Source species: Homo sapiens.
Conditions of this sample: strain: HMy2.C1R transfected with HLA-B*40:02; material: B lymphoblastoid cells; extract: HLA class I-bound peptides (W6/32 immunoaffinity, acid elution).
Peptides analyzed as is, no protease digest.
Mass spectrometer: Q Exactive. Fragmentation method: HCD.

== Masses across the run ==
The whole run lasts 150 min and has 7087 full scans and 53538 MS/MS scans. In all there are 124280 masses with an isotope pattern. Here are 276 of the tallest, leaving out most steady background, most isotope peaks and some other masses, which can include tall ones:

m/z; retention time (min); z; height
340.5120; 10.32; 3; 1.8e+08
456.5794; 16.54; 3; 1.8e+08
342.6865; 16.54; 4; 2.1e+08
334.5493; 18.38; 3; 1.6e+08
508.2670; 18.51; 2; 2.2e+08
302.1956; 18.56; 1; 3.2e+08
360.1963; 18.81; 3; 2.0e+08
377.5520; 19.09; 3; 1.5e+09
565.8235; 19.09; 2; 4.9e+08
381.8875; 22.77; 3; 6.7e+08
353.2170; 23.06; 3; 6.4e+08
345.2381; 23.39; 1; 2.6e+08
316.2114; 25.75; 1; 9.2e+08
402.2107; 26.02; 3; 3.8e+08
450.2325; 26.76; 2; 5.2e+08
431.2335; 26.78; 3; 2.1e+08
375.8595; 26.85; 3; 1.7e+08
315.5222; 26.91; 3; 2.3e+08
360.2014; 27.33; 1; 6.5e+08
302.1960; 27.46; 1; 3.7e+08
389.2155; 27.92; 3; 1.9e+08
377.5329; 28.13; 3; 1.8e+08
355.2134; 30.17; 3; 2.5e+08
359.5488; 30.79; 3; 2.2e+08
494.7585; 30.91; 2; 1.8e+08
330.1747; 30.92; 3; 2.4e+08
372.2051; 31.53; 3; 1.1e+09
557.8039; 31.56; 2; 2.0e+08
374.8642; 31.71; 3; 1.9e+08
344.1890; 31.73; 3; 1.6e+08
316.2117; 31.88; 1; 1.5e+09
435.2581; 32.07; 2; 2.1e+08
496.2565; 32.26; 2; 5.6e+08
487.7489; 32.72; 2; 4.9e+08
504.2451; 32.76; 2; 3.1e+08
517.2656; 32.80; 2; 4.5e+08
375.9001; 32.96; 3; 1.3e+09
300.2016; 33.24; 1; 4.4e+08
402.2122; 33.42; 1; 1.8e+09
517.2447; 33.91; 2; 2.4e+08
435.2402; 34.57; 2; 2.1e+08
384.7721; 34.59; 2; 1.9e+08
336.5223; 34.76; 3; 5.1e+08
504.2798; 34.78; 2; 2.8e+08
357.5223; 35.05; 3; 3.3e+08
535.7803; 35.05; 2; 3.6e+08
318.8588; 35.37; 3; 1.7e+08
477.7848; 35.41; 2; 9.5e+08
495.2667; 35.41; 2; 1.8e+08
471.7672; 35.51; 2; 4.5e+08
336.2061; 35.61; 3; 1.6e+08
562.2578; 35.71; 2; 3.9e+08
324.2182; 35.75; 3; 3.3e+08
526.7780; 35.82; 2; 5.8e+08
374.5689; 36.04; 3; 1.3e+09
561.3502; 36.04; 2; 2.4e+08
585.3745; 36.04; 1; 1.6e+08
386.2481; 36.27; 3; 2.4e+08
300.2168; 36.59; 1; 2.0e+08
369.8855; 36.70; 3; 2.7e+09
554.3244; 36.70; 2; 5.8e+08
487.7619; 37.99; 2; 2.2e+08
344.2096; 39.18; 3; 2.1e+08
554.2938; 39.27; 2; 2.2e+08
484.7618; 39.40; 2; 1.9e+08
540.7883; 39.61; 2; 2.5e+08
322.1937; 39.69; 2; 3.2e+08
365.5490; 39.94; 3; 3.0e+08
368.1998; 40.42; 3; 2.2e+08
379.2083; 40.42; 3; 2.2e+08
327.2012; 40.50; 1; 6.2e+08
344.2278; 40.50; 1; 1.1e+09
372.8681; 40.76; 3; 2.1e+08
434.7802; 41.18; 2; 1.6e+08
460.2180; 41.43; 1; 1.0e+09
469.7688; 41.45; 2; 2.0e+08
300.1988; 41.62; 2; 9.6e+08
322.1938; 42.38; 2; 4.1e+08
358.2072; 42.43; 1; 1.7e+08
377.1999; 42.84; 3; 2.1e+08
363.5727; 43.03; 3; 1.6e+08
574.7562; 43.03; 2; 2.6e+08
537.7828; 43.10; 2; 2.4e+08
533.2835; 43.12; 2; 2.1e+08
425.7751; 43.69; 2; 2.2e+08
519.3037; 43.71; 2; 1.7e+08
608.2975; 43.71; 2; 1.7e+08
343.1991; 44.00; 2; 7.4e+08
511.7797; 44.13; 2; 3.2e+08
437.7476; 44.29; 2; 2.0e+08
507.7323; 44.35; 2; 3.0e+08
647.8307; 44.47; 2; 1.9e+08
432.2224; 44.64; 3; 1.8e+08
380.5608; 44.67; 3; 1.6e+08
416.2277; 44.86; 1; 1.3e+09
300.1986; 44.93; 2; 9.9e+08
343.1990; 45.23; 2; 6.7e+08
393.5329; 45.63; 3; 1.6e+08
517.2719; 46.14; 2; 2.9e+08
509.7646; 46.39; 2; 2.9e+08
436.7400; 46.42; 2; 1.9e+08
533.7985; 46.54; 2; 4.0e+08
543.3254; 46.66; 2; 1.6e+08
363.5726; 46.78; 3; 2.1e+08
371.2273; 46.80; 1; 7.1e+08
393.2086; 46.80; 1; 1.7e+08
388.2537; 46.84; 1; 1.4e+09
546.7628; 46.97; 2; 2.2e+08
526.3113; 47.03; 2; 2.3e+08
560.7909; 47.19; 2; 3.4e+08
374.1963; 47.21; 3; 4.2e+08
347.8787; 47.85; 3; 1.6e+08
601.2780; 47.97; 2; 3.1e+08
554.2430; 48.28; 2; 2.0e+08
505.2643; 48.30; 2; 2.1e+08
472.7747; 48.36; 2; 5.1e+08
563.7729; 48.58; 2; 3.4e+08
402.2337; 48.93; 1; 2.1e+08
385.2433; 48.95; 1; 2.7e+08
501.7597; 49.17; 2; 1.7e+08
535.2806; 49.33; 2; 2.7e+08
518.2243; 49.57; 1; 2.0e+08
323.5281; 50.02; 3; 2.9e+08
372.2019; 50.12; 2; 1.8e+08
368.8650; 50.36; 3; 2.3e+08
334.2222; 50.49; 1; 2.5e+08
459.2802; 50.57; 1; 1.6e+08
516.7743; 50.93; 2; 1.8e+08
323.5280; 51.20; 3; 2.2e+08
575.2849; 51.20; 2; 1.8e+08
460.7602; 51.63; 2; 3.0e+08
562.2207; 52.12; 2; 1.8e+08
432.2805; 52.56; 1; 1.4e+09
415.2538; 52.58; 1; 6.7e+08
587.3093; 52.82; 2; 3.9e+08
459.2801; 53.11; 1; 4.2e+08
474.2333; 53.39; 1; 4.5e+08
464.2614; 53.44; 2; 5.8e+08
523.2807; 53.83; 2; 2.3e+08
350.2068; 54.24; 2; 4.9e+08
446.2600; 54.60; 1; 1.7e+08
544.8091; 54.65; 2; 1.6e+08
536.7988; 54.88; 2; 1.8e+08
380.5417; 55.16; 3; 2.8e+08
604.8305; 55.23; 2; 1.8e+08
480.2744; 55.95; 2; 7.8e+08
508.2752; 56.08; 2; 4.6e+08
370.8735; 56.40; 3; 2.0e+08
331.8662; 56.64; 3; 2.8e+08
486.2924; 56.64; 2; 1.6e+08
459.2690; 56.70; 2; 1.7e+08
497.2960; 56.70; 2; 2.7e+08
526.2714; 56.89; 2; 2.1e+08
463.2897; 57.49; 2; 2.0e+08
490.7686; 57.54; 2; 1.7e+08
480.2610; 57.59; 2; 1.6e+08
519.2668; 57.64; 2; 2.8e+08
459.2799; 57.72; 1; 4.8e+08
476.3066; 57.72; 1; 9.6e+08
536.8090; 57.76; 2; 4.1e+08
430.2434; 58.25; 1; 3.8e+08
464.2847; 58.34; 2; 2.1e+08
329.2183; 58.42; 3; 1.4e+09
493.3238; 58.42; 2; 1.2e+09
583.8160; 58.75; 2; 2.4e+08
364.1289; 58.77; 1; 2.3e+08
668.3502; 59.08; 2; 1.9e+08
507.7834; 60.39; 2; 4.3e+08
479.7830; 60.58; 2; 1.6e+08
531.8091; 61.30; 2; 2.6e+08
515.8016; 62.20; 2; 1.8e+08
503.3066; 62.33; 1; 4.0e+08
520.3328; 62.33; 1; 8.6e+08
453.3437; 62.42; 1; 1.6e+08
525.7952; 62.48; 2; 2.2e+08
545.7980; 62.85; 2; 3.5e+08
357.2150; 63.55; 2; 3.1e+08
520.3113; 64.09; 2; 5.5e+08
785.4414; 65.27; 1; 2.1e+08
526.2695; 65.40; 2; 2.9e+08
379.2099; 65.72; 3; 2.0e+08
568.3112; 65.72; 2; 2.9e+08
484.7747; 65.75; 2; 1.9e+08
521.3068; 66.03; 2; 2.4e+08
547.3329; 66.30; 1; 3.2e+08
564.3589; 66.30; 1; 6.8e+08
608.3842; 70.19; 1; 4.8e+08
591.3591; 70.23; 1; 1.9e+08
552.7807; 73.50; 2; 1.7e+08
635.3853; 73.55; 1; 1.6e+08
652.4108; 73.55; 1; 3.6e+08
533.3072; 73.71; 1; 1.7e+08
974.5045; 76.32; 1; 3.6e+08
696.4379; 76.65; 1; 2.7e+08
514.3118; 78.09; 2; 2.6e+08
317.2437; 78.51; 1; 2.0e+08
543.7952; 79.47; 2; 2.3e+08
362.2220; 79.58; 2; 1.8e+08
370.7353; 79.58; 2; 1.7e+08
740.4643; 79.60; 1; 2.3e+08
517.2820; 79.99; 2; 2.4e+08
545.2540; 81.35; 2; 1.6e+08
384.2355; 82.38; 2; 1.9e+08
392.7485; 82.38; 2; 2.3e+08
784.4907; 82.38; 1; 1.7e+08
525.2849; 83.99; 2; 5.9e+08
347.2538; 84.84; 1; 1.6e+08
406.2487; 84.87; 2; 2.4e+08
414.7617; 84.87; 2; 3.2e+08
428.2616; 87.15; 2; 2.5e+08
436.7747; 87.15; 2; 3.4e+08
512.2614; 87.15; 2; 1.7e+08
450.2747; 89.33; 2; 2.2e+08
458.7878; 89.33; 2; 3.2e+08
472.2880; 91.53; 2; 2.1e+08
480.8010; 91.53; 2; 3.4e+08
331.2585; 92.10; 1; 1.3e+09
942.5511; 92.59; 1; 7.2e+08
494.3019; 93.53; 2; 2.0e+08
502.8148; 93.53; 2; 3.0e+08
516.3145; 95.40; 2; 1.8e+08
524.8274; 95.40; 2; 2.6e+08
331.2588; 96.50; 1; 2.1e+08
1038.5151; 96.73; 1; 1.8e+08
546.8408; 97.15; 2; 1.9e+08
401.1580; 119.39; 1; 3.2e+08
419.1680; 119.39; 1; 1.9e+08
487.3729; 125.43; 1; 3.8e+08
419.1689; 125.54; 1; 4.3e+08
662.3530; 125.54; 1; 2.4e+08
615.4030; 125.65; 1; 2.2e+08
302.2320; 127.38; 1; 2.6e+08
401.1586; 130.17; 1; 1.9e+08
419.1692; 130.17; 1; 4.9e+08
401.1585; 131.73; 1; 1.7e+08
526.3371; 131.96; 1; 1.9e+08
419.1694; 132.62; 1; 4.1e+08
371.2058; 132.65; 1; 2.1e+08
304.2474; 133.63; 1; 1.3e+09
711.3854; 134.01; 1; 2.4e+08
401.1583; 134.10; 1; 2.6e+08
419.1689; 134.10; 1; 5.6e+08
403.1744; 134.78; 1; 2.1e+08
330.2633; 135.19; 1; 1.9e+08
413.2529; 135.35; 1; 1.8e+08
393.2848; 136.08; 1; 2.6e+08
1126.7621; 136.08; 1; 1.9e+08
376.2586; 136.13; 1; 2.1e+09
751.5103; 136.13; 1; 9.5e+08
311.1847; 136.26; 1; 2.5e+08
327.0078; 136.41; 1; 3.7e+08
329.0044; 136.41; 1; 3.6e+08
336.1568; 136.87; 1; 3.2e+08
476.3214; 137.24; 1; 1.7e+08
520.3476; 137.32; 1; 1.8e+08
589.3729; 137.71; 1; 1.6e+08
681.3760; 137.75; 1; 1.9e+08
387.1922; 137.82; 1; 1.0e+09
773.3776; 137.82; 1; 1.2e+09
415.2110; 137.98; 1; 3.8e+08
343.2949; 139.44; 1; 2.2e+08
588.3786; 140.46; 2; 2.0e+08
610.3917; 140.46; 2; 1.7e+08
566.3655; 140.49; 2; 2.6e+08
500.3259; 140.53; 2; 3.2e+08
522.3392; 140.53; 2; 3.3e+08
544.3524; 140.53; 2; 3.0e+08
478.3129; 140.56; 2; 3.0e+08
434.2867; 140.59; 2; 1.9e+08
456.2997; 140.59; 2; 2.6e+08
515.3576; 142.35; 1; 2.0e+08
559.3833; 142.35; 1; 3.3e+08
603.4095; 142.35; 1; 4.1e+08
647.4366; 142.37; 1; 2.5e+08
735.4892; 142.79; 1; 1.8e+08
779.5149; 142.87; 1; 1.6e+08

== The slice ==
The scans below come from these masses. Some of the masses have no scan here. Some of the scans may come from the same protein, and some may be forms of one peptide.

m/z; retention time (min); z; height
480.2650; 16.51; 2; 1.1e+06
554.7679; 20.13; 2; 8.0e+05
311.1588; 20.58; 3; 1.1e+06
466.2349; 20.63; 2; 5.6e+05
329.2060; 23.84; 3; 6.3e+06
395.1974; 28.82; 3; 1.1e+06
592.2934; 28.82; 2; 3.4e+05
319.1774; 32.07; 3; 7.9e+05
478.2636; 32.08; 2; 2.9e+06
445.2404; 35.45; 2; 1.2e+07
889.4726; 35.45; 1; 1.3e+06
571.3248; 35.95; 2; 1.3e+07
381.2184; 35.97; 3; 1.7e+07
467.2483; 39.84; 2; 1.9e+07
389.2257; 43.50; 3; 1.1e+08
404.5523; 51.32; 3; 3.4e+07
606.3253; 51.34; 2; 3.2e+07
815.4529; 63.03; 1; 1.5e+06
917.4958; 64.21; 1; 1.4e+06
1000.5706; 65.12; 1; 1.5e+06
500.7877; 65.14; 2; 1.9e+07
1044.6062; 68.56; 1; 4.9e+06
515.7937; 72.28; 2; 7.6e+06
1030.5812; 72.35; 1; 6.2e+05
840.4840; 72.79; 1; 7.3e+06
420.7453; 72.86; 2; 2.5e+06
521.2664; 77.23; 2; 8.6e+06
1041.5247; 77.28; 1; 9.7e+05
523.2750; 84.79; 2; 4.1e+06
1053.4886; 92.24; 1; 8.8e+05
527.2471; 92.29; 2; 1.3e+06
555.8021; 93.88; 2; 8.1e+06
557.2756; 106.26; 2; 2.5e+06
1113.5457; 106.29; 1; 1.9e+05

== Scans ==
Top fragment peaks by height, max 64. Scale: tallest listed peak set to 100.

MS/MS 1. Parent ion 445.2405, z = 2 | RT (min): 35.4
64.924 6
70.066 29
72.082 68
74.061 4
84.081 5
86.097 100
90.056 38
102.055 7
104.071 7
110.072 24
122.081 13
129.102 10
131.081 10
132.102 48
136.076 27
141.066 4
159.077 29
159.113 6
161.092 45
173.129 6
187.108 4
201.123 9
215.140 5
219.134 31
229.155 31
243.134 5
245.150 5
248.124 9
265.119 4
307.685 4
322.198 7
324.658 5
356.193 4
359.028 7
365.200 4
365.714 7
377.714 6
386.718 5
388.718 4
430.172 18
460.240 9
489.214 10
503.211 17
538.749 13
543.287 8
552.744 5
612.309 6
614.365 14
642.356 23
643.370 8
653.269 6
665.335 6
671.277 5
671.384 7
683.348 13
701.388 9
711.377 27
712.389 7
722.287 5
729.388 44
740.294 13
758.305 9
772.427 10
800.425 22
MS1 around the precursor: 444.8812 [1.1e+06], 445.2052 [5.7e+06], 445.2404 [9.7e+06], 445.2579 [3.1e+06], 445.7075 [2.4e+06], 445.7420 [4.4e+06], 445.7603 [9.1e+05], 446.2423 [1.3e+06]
Potential peptides: {"GERISVSAA": "probable, 95%"}
Source protein: Proteasome subunit beta type-8 (PSMB8, P28062)
Matched peaks:
72.08,imm(V)
86.10,imm(L/I)
90.06,y1
102.06,imm(E)
159.08,a2
159.11,internal-SV-CO
161.09,y2
173.13,internal-IS-CO
187.11,internal-SV
201.12,internal-IS
248.12,y3
356.19,b7-H2O(2+)
365.20,b7(2+)
543.29,b5
614.37,a6
642.36,b6
711.38,b7-H2O
729.39,b7
772.43,a8
800.43,b8
Probably co-isolated: YEHPGSSL [z=2] - y1 132.10, y2 219.13, b3 430.17, y5 460.24, b6 671.28, b7 758.31

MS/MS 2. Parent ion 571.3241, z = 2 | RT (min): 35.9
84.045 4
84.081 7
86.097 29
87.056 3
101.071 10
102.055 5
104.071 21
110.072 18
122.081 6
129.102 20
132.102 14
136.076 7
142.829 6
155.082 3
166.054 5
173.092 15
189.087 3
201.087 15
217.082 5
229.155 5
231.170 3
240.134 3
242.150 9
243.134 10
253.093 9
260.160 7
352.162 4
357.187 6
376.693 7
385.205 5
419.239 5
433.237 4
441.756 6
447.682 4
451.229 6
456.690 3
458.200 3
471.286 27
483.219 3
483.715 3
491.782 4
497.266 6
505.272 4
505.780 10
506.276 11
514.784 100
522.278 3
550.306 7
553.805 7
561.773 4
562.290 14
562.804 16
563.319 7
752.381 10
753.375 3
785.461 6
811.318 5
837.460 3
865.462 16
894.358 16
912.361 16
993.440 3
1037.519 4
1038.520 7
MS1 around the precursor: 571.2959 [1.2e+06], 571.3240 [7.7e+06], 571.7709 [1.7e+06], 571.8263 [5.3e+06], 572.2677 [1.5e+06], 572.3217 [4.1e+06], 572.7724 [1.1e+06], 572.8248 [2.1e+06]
Potential peptides: {"AERQRQIQL": "secure, 99%"}
Source protein: Hepatocyte growth factor-regulated tyrosine kinase substrate (HGS, O14964)
Matched peaks:
84.05,imm(E-H2O)
86.10,imm(L/I)
101.07,imm(Q)
102.06,imm(E)
132.10,y1
173.09,a2
201.09,b2
242.15,y2-H2O
243.13,y2-NH3
260.16,y2
357.19,b3
376.69,b6-NH3(2+)
385.21,b6(2+)
433.24,b7-NH3(2+)
471.29,y7(2+)
497.27,b8-NH3(2+)
505.78,b8(2+)
752.38,b6-NH3
785.46,y6
865.46,b7-NH3

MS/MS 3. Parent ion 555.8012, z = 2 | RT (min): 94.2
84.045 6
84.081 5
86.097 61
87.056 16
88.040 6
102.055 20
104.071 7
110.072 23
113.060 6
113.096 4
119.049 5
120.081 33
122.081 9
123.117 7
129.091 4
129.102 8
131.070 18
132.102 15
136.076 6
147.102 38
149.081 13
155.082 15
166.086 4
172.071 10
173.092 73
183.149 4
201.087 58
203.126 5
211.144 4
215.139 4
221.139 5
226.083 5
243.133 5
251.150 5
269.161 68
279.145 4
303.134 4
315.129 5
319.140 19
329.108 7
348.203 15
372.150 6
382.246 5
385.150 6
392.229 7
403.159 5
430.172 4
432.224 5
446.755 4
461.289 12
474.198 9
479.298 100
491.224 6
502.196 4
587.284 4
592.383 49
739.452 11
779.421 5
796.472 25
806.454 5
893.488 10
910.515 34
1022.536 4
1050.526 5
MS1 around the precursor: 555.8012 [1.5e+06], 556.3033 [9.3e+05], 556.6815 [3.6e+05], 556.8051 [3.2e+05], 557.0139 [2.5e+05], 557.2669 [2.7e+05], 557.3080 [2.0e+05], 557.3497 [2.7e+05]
Potential peptides: {"AENGFLPIHL": "secure, 99%"}
Source protein: Sodium/potassium-transporting ATPase subunit alpha-1 (ATP1A1, P05023)
Matched peaks:
84.05,imm(E-H2O)
86.10,imm(L/I)
87.06,imm(N)
102.06,imm(E)
110.07,imm(H)
120.08,imm(F)
132.10,y1
172.07,internal-NG
173.09,a2
183.15,internal-LP-CO
201.09,b2
211.14,internal-LP
251.15,y2-H2O
269.16,y2
315.13,b3
319.14,internal-NGF
348.20,internal-PIH
372.15,b4
382.25,y3
432.22,internal-NGFL
461.29,y4-H2O
479.30,y4
502.20,b5-NH3
592.38,y5
739.45,y6
796.47,y7
893.49,y8-NH3
910.52,y8
1022.54,y9-NH3

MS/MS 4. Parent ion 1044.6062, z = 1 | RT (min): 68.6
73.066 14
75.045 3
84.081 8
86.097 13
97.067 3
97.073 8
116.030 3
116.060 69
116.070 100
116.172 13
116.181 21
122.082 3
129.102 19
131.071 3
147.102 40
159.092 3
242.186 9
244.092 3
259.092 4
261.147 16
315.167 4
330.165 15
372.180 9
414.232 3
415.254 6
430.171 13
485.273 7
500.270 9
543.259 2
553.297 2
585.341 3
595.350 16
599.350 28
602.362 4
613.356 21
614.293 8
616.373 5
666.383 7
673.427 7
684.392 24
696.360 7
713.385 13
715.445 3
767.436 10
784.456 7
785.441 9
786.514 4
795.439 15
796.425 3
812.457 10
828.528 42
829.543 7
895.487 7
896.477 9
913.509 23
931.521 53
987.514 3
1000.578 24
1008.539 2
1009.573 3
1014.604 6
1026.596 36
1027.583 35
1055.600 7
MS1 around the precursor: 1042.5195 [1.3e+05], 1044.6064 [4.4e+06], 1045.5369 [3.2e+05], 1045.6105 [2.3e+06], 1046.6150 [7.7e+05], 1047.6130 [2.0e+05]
Potential peptides: {"SELIRNVTL": "probable, 90%"}
Source protein: 116 kDa U5 small nuclear ribonucleoprotein component (EFTUD2, Q15029)
Matched peaks:
86.10,imm(L/I)
315.17,internal-NVT
330.17,b3
599.35,b5
602.36,y5
696.36,b6-NH3
715.45,y6
795.44,b7-NH3
812.46,b7
828.53,y7
896.48,b8-NH3
913.51,b8
1026.60,precursor-H2O
1027.58,precursor-NH3

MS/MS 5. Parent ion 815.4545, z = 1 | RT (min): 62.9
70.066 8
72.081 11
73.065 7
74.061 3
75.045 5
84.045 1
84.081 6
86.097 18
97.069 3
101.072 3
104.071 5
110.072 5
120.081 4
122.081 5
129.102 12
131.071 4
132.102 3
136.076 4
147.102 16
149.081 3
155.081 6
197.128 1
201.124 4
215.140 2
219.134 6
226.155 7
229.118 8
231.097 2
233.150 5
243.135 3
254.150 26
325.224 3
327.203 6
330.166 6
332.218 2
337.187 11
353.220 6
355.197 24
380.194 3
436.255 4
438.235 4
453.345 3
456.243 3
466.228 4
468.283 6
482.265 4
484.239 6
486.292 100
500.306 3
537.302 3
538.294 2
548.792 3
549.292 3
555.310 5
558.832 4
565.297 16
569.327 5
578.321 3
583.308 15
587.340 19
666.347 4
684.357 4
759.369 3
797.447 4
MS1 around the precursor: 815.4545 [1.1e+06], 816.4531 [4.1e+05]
Potential peptides: {"VETPGVTI": "secure, 99%"}
Source protein: PAN2-PAN3 deadenylation complex catalytic subunit PAN2 (PAN2, Q504Q3)
Matched peaks:
70.07,imm(P)
72.08,imm(V)
74.06,imm(T)
84.05,imm(E-H2O)
86.10,imm(L/I)
132.10,y1
155.08,internal-PG
201.12,a2
215.14,y2-H2O
229.12,b2
231.10,internal-ET
233.15,y2
254.15,internal-PGV
330.17,b3
332.22,y3
355.20,internal-TPGV
456.24,a5
466.23,b5-H2O
468.28,y5-H2O
484.24,b5
486.29,y5
555.31,a6
565.30,b6-H2O
569.33,y6-H2O
583.31,b6
587.34,y6
666.35,b7-H2O
684.36,b7
797.45,precursor-H2O

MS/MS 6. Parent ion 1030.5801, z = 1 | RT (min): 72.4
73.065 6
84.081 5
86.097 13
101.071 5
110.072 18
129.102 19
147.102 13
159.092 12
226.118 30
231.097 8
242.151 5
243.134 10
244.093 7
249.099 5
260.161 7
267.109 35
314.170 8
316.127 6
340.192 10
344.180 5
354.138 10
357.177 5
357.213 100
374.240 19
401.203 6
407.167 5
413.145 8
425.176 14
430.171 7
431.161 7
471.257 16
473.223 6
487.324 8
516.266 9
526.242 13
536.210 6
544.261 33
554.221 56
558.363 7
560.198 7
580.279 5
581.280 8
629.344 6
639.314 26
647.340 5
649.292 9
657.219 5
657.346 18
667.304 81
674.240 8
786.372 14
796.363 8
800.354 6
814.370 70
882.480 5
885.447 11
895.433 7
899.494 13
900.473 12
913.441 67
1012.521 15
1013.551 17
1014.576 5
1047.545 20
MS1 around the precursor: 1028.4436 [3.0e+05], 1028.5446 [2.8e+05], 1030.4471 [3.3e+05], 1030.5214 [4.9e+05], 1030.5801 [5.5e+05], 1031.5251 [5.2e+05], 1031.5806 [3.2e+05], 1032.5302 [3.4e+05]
Potential peptides: {"TEIEALKNL": "secure, 99%"}
Source protein: Maternal embryonic leucine zipper kinase (MELK, Q14680)
Matched peaks:
84.08,imm(K-NH3)
86.10,imm(L/I)
231.10,b2
344.18,b3
374.24,y3
473.22,b4
487.32,y4
516.27,a5
544.26,b5
558.36,y5
657.35,b6
1013.55,precursor-NH3

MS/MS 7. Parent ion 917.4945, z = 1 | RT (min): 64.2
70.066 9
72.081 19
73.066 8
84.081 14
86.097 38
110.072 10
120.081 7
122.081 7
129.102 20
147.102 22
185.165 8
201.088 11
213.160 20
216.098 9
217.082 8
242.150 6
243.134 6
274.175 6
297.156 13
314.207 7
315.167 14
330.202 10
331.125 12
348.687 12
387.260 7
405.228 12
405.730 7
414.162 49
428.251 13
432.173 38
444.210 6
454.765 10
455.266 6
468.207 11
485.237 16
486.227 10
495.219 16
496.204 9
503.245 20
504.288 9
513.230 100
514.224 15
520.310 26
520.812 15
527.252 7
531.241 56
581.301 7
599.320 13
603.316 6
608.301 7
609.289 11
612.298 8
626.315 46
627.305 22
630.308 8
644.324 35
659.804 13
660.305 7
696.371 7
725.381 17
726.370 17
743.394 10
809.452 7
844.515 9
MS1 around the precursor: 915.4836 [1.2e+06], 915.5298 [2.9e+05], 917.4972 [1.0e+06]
Potential peptides: {"SENTVIVGV": "secure, 99%"}
Source protein: High affinity cAMP-specific and IBMX-insensitive 3',5'-cyclic phosphodiesterase 8A (PDE8A, O60658)
Matched peaks:
72.08,imm(V)
86.10,imm(L/I)
185.17,internal-VI-CO
213.16,internal-VI
216.10,internal-NT
217.08,b2
274.18,y3
297.16,internal-NTV-H2O
314.21,internal-TVI
315.17,internal-NTV
331.13,b3
387.26,y4
414.16,b4-H2O
428.25,internal-NTVI
432.17,b4
444.21,internal-ENTV
503.25,a5
513.23,b5-H2O
531.24,b5
626.32,b6-H2O
627.31,b6-NH3
644.32,b6
725.38,b7-H2O
726.37,b7-NH3
743.39,b7

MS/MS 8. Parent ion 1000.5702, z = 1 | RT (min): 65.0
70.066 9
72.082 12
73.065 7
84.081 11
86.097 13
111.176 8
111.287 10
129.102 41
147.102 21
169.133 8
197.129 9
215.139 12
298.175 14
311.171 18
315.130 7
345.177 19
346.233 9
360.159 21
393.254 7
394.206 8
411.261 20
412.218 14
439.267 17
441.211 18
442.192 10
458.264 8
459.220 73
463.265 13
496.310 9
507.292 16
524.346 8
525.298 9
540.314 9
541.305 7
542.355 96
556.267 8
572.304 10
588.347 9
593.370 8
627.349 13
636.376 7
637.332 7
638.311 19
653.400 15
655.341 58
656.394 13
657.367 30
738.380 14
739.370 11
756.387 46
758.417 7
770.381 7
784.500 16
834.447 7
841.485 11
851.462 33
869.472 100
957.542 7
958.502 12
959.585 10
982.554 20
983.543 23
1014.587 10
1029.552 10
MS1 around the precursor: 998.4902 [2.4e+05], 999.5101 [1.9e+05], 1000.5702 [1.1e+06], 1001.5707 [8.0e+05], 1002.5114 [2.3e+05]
Potential peptides: {"SEKNPVTLL": "secure, 99%"}
Source protein: Spindle and kinetochore-associated protein 2 (SKA2, Q8WVK7)
Matched peaks:
70.07,imm(P)
72.08,imm(V)
84.08,imm(K-NH3)
86.10,imm(L/I)
169.13,internal-PV-CO
197.13,internal-PV
215.14,internal-TL
298.18,internal-PVT
311.17,internal-NPV
345.18,b3
346.23,y3
411.26,internal-PVTL
412.22,internal-NPVT
439.27,internal-KNPV
441.21,b4-H2O
442.19,b4-NH3
459.22,b4
524.35,y5-H2O
542.36,y5
556.27,b5
627.35,a6
637.33,b6-H2O
638.31,b6-NH3
655.34,b6
656.39,y6
738.38,b7-H2O
756.39,b7
784.50,y7
851.46,b8-H2O
869.47,b8
982.55,precursor-H2O
983.54,precursor-NH3

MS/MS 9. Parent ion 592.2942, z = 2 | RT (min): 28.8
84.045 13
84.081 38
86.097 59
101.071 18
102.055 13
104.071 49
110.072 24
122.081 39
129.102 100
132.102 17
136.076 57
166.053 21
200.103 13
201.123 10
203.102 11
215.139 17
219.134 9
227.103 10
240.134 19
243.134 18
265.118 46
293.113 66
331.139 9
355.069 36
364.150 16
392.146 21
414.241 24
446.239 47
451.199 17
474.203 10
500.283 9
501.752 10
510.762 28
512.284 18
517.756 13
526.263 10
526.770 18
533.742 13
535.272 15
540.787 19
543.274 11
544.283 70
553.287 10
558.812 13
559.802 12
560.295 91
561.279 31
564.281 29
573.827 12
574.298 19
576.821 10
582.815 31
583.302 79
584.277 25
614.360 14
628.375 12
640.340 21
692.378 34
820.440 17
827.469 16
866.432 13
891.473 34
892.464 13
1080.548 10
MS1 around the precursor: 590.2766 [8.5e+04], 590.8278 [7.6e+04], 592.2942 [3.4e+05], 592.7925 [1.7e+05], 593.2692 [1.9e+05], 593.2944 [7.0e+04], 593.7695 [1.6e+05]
Potential peptides: {"YEAQKLERM[+15.9949]": "secure, 99%"}
Source protein: Cytosolic acyl coenzyme A thioester hydrolase (ACOT7, O00154)
Matched peaks:
84.05,imm(E-H2O)
84.08,imm(K-NH3)
86.10,imm(L/I)
101.07,imm(Q)
102.06,imm(E)
136.08,imm(Y)
166.05,y1
265.12,a2
293.11,b2
364.15,b3
414.24,y7-CH4SO(2+)
446.24,y7(2+)
451.20,y3
474.20,b4-H2O
500.28,y4-CH4SO
501.75,y8-H2O(2+)
510.76,y8(2+)
560.30,precursor-CH4SO(2+)
564.28,y4
628.38,y5-CH4SO
692.38,y5
820.44,y6
827.47,y7-CH4SO
891.47,y7

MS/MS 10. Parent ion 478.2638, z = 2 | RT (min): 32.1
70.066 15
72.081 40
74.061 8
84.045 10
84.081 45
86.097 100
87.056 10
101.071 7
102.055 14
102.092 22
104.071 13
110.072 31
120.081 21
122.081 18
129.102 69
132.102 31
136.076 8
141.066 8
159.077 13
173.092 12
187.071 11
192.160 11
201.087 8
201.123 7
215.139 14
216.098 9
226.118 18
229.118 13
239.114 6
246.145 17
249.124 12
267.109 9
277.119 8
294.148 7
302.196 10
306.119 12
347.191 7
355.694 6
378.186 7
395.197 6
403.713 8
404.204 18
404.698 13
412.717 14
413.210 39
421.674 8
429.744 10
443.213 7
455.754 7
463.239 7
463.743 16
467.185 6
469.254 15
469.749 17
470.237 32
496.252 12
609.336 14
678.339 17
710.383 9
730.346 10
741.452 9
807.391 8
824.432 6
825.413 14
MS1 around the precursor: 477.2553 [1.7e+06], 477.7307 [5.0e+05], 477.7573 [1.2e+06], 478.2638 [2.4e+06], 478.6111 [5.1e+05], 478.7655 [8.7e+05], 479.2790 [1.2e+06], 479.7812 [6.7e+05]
Potential peptides: {"KETHLTNL": "secure, 99%"}
Source protein: ELKS/Rab6-interacting/CAST family member 1 (ERC1, Q8IUD2)
Matched peaks:
74.06,imm(T)
84.05,imm(E-H2O)
84.08,imm(K-NH3)
86.10,imm(L/I)
87.06,imm(N)
102.06,imm(E)
110.07,imm(H)
132.10,y1
229.12,y2-NH3
246.15,y2
347.19,y3
355.69,b6(2+)
403.71,b7-H2O(2+)
404.20,b7-NH3(2+)
412.72,b7(2+)
469.25,precursor-H2O(2+)
469.75,precursor-NH3(2+)
496.25,b4
609.34,b5
710.38,b6
824.43,b7

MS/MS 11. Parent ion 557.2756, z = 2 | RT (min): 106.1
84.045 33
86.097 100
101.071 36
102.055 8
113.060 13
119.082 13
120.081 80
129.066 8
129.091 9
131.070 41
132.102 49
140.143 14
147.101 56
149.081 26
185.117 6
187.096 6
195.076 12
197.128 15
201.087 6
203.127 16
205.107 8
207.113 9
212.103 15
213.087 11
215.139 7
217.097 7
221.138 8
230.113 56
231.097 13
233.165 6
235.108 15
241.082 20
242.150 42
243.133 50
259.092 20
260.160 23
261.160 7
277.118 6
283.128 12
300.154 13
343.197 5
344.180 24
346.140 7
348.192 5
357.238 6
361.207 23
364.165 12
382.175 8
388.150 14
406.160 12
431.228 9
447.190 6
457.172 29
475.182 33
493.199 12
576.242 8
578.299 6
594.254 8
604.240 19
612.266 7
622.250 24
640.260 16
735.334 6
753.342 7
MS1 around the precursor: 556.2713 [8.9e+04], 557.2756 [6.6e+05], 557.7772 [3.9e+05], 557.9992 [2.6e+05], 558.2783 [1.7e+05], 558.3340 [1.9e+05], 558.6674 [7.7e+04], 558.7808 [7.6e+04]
Potential peptides: {"EEFSFITQL": "secure, 99%"}
Source protein: Sphingomyelin phosphodiesterase 3 (SMPD3, Q9NY59)
Matched peaks:
84.05,imm(E-H2O)
86.10,imm(L/I)
101.07,imm(Q)
102.06,a1
120.08,imm(F)
132.10,y1
197.13,internal-IT-H2O
207.11,internal-FS-CO
212.10,internal-TQ-H2O
215.14,internal-IT
217.10,internal-FS-H2O
230.11,internal-TQ
231.10,a2
233.17,internal-FI-CO
235.11,internal-FS
241.08,b2-H2O
242.15,y2-H2O
243.13,y2-NH3
259.09,b2
260.16,y2
261.16,internal-FI
277.12,internal-EF
343.20,y3-H2O
344.18,y3-NH3
348.19,internal-SFI
361.21,y3
364.17,internal-FSF-H2O
382.18,internal-FSF
388.15,b3-H2O
406.16,b3
475.18,b4-H2O
612.27,a5
622.25,b5-H2O
640.26,b5
735.33,b6-H2O
753.34,b6

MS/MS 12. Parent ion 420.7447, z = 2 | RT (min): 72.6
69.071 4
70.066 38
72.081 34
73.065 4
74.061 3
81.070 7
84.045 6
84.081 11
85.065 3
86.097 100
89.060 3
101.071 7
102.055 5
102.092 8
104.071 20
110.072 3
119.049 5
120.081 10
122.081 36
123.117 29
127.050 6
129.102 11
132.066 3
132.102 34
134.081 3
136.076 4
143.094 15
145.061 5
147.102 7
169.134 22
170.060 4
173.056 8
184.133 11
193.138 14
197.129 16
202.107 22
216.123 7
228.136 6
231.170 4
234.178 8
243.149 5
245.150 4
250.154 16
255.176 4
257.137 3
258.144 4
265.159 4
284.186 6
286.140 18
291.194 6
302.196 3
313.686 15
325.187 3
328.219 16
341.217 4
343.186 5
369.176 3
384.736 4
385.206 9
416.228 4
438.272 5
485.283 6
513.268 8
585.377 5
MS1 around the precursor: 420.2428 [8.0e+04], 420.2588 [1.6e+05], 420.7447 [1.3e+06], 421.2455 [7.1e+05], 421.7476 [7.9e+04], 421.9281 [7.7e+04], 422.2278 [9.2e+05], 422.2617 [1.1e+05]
Potential peptides: {"GDIVQPVL": "secure, 99%"}
Source protein: Cytosolic acyl coenzyme A thioester hydrolase (ACOT7, O00154) (or a close relative)
Matched peaks:
70.07,imm(P)
72.08,imm(V)
84.05,imm(Q-NH3)
86.10,imm(L/I)
101.07,imm(Q)
132.10,y1
145.06,a2
173.06,b2
231.17,y2
258.14,a3
286.14,b3
325.19,internal-VQP
341.22,internal-IVQ
385.21,b4
438.27,y4-H2O
513.27,b5

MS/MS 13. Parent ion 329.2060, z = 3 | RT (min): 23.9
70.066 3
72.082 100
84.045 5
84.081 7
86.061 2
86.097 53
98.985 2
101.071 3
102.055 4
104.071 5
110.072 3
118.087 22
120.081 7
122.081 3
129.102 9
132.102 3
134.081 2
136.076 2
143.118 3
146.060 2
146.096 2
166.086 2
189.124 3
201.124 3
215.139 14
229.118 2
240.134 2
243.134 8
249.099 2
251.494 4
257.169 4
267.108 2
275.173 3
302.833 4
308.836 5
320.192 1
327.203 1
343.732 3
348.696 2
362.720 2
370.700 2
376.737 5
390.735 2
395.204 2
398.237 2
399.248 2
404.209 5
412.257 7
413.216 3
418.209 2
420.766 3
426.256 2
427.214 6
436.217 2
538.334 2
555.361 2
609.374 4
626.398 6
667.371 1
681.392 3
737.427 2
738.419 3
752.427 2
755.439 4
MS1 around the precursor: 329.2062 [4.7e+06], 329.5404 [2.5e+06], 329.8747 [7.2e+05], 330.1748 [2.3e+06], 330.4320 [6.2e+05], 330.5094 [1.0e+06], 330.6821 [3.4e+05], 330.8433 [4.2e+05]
Potential peptides: {"LEKKAVQAV": "favoured, 70%", "something else": "outside chance, 30%"}
Source protein: Cytoplasmic 60S subunit biogenesis factor ZNF622 (ZNF622, Q969S3), if the peptide is right
Matched peaks:
72.08,imm(V)
84.05,imm(E-H2O)
84.08,imm(K-NH3)
86.10,imm(L/I)
101.07,imm(Q)
102.06,imm(E)
118.09,y1
189.12,y2
215.14,a2
243.13,b2
390.74,b7-NH3(2+)
398.24,y4-H2O
399.25,b7(2+)
426.26,b8-NH3(2+)

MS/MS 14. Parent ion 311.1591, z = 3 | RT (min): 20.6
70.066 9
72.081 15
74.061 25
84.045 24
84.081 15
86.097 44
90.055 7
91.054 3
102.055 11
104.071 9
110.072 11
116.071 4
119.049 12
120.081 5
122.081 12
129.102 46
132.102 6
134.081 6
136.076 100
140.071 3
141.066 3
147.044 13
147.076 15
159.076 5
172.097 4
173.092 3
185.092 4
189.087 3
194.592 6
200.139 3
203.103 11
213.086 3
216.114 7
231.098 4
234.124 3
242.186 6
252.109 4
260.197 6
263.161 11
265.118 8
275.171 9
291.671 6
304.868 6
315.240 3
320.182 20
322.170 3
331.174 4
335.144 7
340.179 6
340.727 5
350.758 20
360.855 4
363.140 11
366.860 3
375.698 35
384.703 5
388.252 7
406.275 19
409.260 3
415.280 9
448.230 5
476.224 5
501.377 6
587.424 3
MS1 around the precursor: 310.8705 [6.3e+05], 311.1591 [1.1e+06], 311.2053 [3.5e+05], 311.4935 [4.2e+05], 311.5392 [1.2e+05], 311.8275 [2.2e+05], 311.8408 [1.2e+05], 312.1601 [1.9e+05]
Potential peptides: {"YEGGHIKGA": "secure, 99%"}
Source protein: M-phase inducer phosphatase 1 (CDC25A, P30304)
Matched peaks:
84.05,imm(E-H2O)
84.08,imm(K-NH3)
86.10,imm(L/I)
90.06,y1
102.06,imm(E)
110.07,imm(H)
136.08,imm(Y)
147.08,y2
242.19,internal-IK
252.11,internal-GGH
263.16,y5(2+)
265.12,a2
275.17,y3
291.67,y6(2+)
320.18,y7(2+)
375.70,y8-H2O(2+)
384.70,y8(2+)
388.25,y4

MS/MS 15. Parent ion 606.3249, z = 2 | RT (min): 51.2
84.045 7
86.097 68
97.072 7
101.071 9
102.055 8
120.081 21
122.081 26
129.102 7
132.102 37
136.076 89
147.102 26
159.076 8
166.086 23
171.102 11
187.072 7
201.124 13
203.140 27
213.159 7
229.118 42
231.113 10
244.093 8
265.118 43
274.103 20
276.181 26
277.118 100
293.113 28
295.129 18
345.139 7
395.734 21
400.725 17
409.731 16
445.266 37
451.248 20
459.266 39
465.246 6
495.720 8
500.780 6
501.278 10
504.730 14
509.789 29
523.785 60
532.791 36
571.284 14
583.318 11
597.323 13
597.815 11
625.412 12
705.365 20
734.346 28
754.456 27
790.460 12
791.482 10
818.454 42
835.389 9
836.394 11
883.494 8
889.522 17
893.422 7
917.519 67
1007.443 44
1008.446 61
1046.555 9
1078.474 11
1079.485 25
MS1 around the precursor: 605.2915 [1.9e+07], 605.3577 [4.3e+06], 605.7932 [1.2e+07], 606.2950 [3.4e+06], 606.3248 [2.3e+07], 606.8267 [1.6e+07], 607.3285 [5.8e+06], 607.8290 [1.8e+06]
Potential peptides: {"YEQRKIVEF": "secure, 99%"}
Source protein: Sodium/potassium-transporting ATPase subunit alpha-1 (ATP1A1, P05023)
Matched peaks:
84.05,imm(E-H2O)
86.10,imm(L/I)
101.07,imm(Q)
102.06,imm(E)
120.08,imm(F)
136.08,imm(Y)
166.09,y1
201.12,internal-VE-CO
213.16,internal-IV
229.12,internal-VE
265.12,a2
277.12,y2-H2O
293.11,b2
295.13,y2
400.73,b6-H2O(2+)
409.73,b6(2+)
459.27,b7(2+)
523.79,b8(2+)
597.32,precursor-H2O(2+)
597.82,precursor-NH3(2+)
705.37,b5
790.46,a6
791.48,y6
818.45,b6
889.52,a7
917.52,b7
1046.56,b8
Probably co-isolated: AERDVYTGDAL [z=2] - y1 132.10, y2 203.14, b5 571.28, b6 734.35, b9 1007.44, b10 1078.47

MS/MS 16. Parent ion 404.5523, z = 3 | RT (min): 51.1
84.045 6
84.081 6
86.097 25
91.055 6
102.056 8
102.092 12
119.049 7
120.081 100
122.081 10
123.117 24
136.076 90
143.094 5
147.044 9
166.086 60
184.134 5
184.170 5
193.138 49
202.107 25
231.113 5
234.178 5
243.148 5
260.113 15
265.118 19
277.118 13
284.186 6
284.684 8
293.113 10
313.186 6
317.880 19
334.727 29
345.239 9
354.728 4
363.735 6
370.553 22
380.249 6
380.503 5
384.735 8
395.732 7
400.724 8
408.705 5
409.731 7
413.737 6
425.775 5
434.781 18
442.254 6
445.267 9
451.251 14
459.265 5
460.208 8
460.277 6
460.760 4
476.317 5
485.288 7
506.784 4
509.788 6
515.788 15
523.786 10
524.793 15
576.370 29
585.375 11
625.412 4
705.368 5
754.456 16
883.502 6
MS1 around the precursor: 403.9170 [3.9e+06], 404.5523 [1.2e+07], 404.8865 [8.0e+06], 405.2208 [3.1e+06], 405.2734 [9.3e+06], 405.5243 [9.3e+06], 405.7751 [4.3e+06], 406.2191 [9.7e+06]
The same neutral mass as scan 15, at another charge and at about the same time. Recurring here: that scan's b2, b5, b6(2+), b7(2+), b8(2+) and y1.
Potential peptides: {"YEQRKIVEF": "secure, 99%"}
Source protein: Sodium/potassium-transporting ATPase subunit alpha-1 (ATP1A1, P05023)
Matched peaks:
84.05,imm(E-H2O)
84.08,imm(K-NH3)
86.10,imm(L/I)
102.06,imm(E)
120.08,imm(F)
136.08,imm(Y)
166.09,y1
265.12,a2
277.12,y2-H2O
293.11,b2
400.72,b6-H2O(2+)
409.73,b6(2+)
459.27,b7(2+)
460.28,y7(2+)
515.79,y8-H2O(2+)
523.79,b8(2+)
524.79,y8(2+)
705.37,b5

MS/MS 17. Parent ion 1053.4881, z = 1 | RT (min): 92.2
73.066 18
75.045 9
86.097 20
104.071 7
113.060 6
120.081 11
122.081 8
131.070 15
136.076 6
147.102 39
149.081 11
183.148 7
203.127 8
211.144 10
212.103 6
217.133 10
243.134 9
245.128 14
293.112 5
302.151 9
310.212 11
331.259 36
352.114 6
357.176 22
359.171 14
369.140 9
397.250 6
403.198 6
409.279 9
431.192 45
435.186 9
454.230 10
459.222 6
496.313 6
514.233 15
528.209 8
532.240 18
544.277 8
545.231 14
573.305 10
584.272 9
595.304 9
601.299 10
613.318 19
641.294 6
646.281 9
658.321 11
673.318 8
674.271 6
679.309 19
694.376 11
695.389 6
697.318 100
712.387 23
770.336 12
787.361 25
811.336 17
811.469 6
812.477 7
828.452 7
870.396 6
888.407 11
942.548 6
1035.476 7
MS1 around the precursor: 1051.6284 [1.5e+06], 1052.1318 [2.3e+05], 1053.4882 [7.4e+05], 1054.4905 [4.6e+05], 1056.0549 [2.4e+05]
Potential peptides: {"IENPFGETF": "secure, 99%"}
Source protein: Inner nuclear membrane protein Man1 (LEMD3, Q9Y2U8)
Matched peaks:
86.10,imm(L/I)
120.08,imm(F)
243.13,b2
302.15,internal-PFG
357.18,b3
359.17,internal-NPF
431.19,internal-PFGE
435.19,y4-H2O
454.23,b4
532.24,internal-PFGET
573.31,a5
584.27,b5-NH3
601.30,b5
641.29,b6-NH3
658.32,b6
679.31,y6-H2O
697.32,y6
770.34,b7-NH3
787.36,b7
870.40,b8-H2O
888.41,b8
1035.48,precursor-H2O

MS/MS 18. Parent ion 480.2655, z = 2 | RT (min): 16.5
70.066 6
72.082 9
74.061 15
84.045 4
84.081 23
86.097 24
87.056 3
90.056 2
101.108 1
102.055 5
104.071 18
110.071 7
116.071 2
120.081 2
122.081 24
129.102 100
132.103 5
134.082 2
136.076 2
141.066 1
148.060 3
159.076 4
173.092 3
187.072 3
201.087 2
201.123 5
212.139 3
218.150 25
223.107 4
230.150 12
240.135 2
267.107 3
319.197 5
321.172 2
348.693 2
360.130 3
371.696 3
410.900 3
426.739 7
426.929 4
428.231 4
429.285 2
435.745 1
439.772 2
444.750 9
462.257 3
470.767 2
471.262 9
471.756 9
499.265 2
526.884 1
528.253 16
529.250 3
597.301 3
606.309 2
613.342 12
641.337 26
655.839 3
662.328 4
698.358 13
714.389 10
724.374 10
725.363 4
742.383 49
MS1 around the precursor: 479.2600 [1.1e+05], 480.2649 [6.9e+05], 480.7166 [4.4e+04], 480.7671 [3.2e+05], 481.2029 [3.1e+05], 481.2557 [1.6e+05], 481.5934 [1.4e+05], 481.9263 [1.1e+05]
Potential peptides: {"REAGNLTKA": "probable, 90%"}
Source protein: Microtubule nucleation factor SSNA1 (SSNA1, O43805)
Matched peaks:
74.06,imm(T)
84.05,imm(E-H2O)
84.08,imm(K-NH3)
86.10,imm(L/I)
87.06,imm(N)
90.06,y1
101.11,imm(K)
102.06,imm(E)
201.12,y2-NH3
218.15,y2
319.20,y3
321.17,b6(2+)
371.70,b7(2+)
426.74,b8-H2O(2+)
435.75,b8(2+)
471.26,precursor-H2O(2+)
471.76,precursor-NH3(2+)
528.25,b5
613.34,a6
641.34,b6
714.39,a7
724.37,b7-H2O
725.36,b7-NH3
742.38,b7

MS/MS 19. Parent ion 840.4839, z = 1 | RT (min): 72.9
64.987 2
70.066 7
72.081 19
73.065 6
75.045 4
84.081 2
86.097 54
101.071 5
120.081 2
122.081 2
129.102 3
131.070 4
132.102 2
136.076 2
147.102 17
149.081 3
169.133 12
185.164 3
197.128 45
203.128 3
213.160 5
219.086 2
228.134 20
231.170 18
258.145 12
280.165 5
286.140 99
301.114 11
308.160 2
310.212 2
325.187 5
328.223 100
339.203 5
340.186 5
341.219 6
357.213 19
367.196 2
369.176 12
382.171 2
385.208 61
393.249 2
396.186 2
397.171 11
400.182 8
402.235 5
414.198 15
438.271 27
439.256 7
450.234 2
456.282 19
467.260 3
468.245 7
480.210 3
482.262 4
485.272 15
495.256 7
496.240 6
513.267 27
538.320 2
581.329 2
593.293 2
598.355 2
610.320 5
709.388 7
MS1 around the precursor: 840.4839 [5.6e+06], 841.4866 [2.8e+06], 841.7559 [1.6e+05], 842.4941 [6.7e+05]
The same neutral mass as scan 12, at another charge and at about the same time. The peaks in common include that scan's b3, b4, b5, y1 and y2.
Potential peptides: {"GDIVQPVL": "secure, 99%"}
Source protein: Cytosolic acyl coenzyme A thioester hydrolase (ACOT7, O00154) (or a close relative)
Matched peaks:
70.07,imm(P)
72.08,imm(V)
86.10,imm(L/I)
101.07,imm(Q)
132.10,y1
169.13,internal-PV-CO
197.13,internal-PV
213.16,y2-H2O
228.13,internal-VQ
231.17,y2
258.15,a3
286.14,b3
310.21,y3-H2O
325.19,internal-VQP
328.22,y3
341.22,internal-IVQ
357.21,a4
367.20,b4-H2O
385.21,b4
438.27,y4-H2O
439.26,y4-NH3
456.28,y4
485.27,a5
495.26,b5-H2O
496.24,b5-NH3
513.27,b5
538.32,y5-NH3
593.29,b6-NH3
610.32,b6
709.39,b7

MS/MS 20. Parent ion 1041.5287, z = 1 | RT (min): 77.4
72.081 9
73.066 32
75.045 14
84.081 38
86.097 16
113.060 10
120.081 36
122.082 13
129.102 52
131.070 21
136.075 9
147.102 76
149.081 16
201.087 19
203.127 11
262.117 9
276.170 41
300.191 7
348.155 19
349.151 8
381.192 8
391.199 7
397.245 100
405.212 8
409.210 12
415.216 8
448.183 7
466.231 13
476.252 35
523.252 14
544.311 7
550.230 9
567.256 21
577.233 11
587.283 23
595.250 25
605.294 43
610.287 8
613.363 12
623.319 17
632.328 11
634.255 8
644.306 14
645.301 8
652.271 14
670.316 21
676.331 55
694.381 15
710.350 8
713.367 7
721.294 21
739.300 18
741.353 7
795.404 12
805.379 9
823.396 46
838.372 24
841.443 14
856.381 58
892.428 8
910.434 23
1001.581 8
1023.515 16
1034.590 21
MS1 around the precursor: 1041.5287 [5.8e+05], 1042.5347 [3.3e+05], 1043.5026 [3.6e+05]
Potential peptides: {"AEFKEAFSL": "secure, 99%"}
Source protein: Calmodulin-1 (CALM1, P0DP23)
Matched peaks:
84.08,imm(K-NH3)
86.10,imm(L/I)
120.08,imm(F)
201.09,b2
348.16,b3
405.21,internal-EFK
476.25,b4
587.28,b5-H2O
605.29,b5
676.33,b6
694.38,y6
795.40,a7
805.38,b7-H2O
823.40,b7
841.44,y7
892.43,b8-H2O
910.43,b8
1023.52,precursor-H2O

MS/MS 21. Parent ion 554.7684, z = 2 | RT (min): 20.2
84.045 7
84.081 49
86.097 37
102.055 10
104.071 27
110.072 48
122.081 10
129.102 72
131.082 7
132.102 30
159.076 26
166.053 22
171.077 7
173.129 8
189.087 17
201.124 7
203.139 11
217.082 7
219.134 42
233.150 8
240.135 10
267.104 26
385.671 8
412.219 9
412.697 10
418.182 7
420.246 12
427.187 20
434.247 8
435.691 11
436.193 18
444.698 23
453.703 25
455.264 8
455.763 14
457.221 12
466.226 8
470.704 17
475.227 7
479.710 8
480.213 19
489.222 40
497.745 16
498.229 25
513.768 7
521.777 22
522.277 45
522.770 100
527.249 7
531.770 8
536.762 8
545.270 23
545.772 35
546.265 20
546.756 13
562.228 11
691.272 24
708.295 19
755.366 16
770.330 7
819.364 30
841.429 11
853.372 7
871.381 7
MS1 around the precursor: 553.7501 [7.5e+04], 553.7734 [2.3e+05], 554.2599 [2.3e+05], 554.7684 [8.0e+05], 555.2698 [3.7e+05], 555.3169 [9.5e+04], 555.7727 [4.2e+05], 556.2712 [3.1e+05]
Potential peptides: {"REM[+15.9949]EEKSAL": "secure, 99%"}
Source protein: IQ calmodulin-binding motif-containing protein 1 (IQCB1, Q15051)
Matched peaks:
84.05,imm(E-H2O)
84.08,imm(K-NH3)
86.10,imm(L/I)
102.06,imm(E)
132.10,y1
201.12,y4-NH3(2+)
203.14,y2
444.70,b7-H2O(2+)
453.70,b7(2+)
480.21,b8-H2O(2+)
489.22,b8(2+)
498.23,b4-CH4SO
522.77,precursor-CH4SO(2+)
562.23,b4
691.27,b5
755.37,b6-CH4SO
819.36,b6

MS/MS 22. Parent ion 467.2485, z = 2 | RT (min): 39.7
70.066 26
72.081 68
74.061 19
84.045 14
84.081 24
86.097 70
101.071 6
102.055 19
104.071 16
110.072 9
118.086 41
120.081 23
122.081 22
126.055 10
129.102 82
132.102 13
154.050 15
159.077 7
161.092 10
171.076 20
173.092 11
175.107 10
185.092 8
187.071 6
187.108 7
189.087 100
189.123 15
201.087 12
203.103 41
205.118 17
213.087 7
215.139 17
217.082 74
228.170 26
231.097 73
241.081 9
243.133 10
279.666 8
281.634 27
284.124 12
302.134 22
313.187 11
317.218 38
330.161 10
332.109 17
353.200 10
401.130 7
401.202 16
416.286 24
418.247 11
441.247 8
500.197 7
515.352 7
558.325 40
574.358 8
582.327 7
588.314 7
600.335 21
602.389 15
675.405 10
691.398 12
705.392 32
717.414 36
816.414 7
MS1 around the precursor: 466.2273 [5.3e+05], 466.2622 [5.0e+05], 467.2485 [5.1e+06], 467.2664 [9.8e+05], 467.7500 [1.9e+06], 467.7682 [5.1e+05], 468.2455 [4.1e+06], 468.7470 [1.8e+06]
Potential peptides: {"SEDSVVKAV": "secure, 99%"}
Source protein: Centromere protein I (CENPI, Q92674)
Matched peaks:
72.08,imm(V)
84.05,imm(E-H2O)
84.08,imm(K-NH3)
102.06,imm(E)
118.09,y1
189.09,a2
189.12,y2
217.08,b2
284.12,internal-DSV-H2O
302.13,internal-DSV
317.22,y3
332.11,b3
401.13,b4-H2O
401.20,internal-DSVV
416.29,y4
500.20,b5-H2O
515.35,y5
602.39,y6
717.41,y7
816.41,b8

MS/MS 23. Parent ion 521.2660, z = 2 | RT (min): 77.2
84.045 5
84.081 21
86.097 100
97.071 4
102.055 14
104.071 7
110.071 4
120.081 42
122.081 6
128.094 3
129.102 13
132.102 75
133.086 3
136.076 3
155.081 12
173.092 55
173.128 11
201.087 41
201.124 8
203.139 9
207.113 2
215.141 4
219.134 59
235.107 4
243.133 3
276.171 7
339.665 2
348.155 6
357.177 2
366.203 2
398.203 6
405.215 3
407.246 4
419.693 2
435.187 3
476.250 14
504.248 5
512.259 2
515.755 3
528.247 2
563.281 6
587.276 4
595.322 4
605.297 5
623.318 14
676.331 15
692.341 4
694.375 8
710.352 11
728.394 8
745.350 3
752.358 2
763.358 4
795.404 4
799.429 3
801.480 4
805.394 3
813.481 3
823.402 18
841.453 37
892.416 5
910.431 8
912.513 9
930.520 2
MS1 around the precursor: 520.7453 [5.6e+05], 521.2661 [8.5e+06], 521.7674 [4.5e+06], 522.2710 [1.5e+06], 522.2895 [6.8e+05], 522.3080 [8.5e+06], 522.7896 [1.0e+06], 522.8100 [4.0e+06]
The same neutral mass as scan 20, at another charge and at about the same time. Shared peaks include scan 20's b3, b4, b5, b6, b7, b8, y6 and y7.
Potential peptides: {"AEFKEAFSL": "secure, 99%"}
Source protein: Calmodulin-1 (CALM1, P0DP23)
Matched peaks:
84.05,imm(E-H2O)
84.08,imm(K-NH3)
86.10,imm(L/I)
102.06,imm(E)
120.08,imm(F)
132.10,y1
173.09,a2
201.09,b2
201.12,y2-H2O
207.11,internal-FS-CO
219.13,y2
235.11,internal-FS
276.17,internal-FK
348.16,b3
366.20,y3
405.22,internal-EFK
435.19,internal-EAFS
476.25,b4
512.26,precursor-H2O(2+)
587.28,b5-H2O
605.30,b5
676.33,b6
694.38,y6
795.40,a7
805.39,b7-H2O
823.40,b7
841.45,y7
892.42,b8-H2O
910.43,b8

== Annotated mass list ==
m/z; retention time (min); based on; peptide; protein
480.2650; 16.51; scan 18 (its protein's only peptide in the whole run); REAGNLTKA; SSNA1 (rests on one peptide)
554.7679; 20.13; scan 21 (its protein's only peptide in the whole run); REM[+15.9949]EEKSAL; IQCB1 (rests on one peptide)
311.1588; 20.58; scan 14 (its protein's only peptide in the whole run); YEGGHIKGA; CDC25A (rests on one peptide)
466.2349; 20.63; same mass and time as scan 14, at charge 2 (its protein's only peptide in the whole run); YEGGHIKGA; CDC25A (rests on one peptide)
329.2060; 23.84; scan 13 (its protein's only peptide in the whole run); LEKKAVQAV (uncertain); ZNF622, if the peptide is right (rests on one peptide)
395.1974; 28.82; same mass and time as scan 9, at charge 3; YEAQKLERM[+15.9949]; ACOT7
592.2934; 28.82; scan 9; YEAQKLERM[+15.9949]; ACOT7
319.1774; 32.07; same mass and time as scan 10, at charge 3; KETHLTNL; ERC1
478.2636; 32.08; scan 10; KETHLTNL; ERC1
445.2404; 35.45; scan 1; GERISVSAA; PSMB8
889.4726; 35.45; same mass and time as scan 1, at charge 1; GERISVSAA; PSMB8
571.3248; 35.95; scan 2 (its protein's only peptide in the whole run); AERQRQIQL; HGS (rests on one peptide)
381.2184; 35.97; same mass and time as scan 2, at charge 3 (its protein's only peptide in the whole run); AERQRQIQL; HGS (rests on one peptide)
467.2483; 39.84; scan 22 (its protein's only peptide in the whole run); SEDSVVKAV; CENPI (rests on one peptide)
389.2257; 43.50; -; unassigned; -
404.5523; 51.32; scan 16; YEQRKIVEF; ATP1A1
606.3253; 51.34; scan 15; YEQRKIVEF; ATP1A1
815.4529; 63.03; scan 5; VETPGVTI; PAN2
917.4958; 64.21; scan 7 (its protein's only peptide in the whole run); SENTVIVGV; PDE8A (rests on one peptide)
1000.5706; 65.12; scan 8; SEKNPVTLL; SKA2
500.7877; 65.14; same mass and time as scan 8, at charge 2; SEKNPVTLL; SKA2
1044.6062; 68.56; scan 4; SELIRNVTL; EFTUD2
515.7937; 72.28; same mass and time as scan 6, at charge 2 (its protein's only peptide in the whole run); TEIEALKNL; MELK (rests on one peptide)
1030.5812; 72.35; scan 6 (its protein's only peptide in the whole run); TEIEALKNL; MELK (rests on one peptide)
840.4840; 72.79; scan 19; GDIVQPVL; ACOT7 (or a close relative)
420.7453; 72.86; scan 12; GDIVQPVL; ACOT7 (or a close relative)
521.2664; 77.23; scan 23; AEFKEAFSL; CALM1
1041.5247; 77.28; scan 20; AEFKEAFSL; CALM1
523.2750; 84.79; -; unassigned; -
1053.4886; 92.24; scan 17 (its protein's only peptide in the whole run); IENPFGETF; LEMD3 (rests on one peptide)
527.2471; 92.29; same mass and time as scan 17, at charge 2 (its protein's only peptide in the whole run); IENPFGETF; LEMD3 (rests on one peptide)
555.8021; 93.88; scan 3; AENGFLPIHL; ATP1A1
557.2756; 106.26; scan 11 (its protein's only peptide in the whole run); EEFSFITQL; SMPD3 (rests on one peptide)
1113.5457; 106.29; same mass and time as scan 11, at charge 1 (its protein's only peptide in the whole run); EEFSFITQL; SMPD3 (rests on one peptide)

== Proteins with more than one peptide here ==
- Scans 3, 15 and 16: 2 peptides of Sodium/potassium-transporting ATPase subunit alpha-1 (ATP1A1, P05023). These scans cover residues 874-883 and 908-916 of its 1023 residues.
- Scans 9, 12 and 19: 2 peptides of Cytosolic acyl coenzyme A thioester hydrolase (ACOT7, O00154). These scans cover residues 194-202 and 209-216 of its 380 residues. 1 of the peptides could also come from a close relative.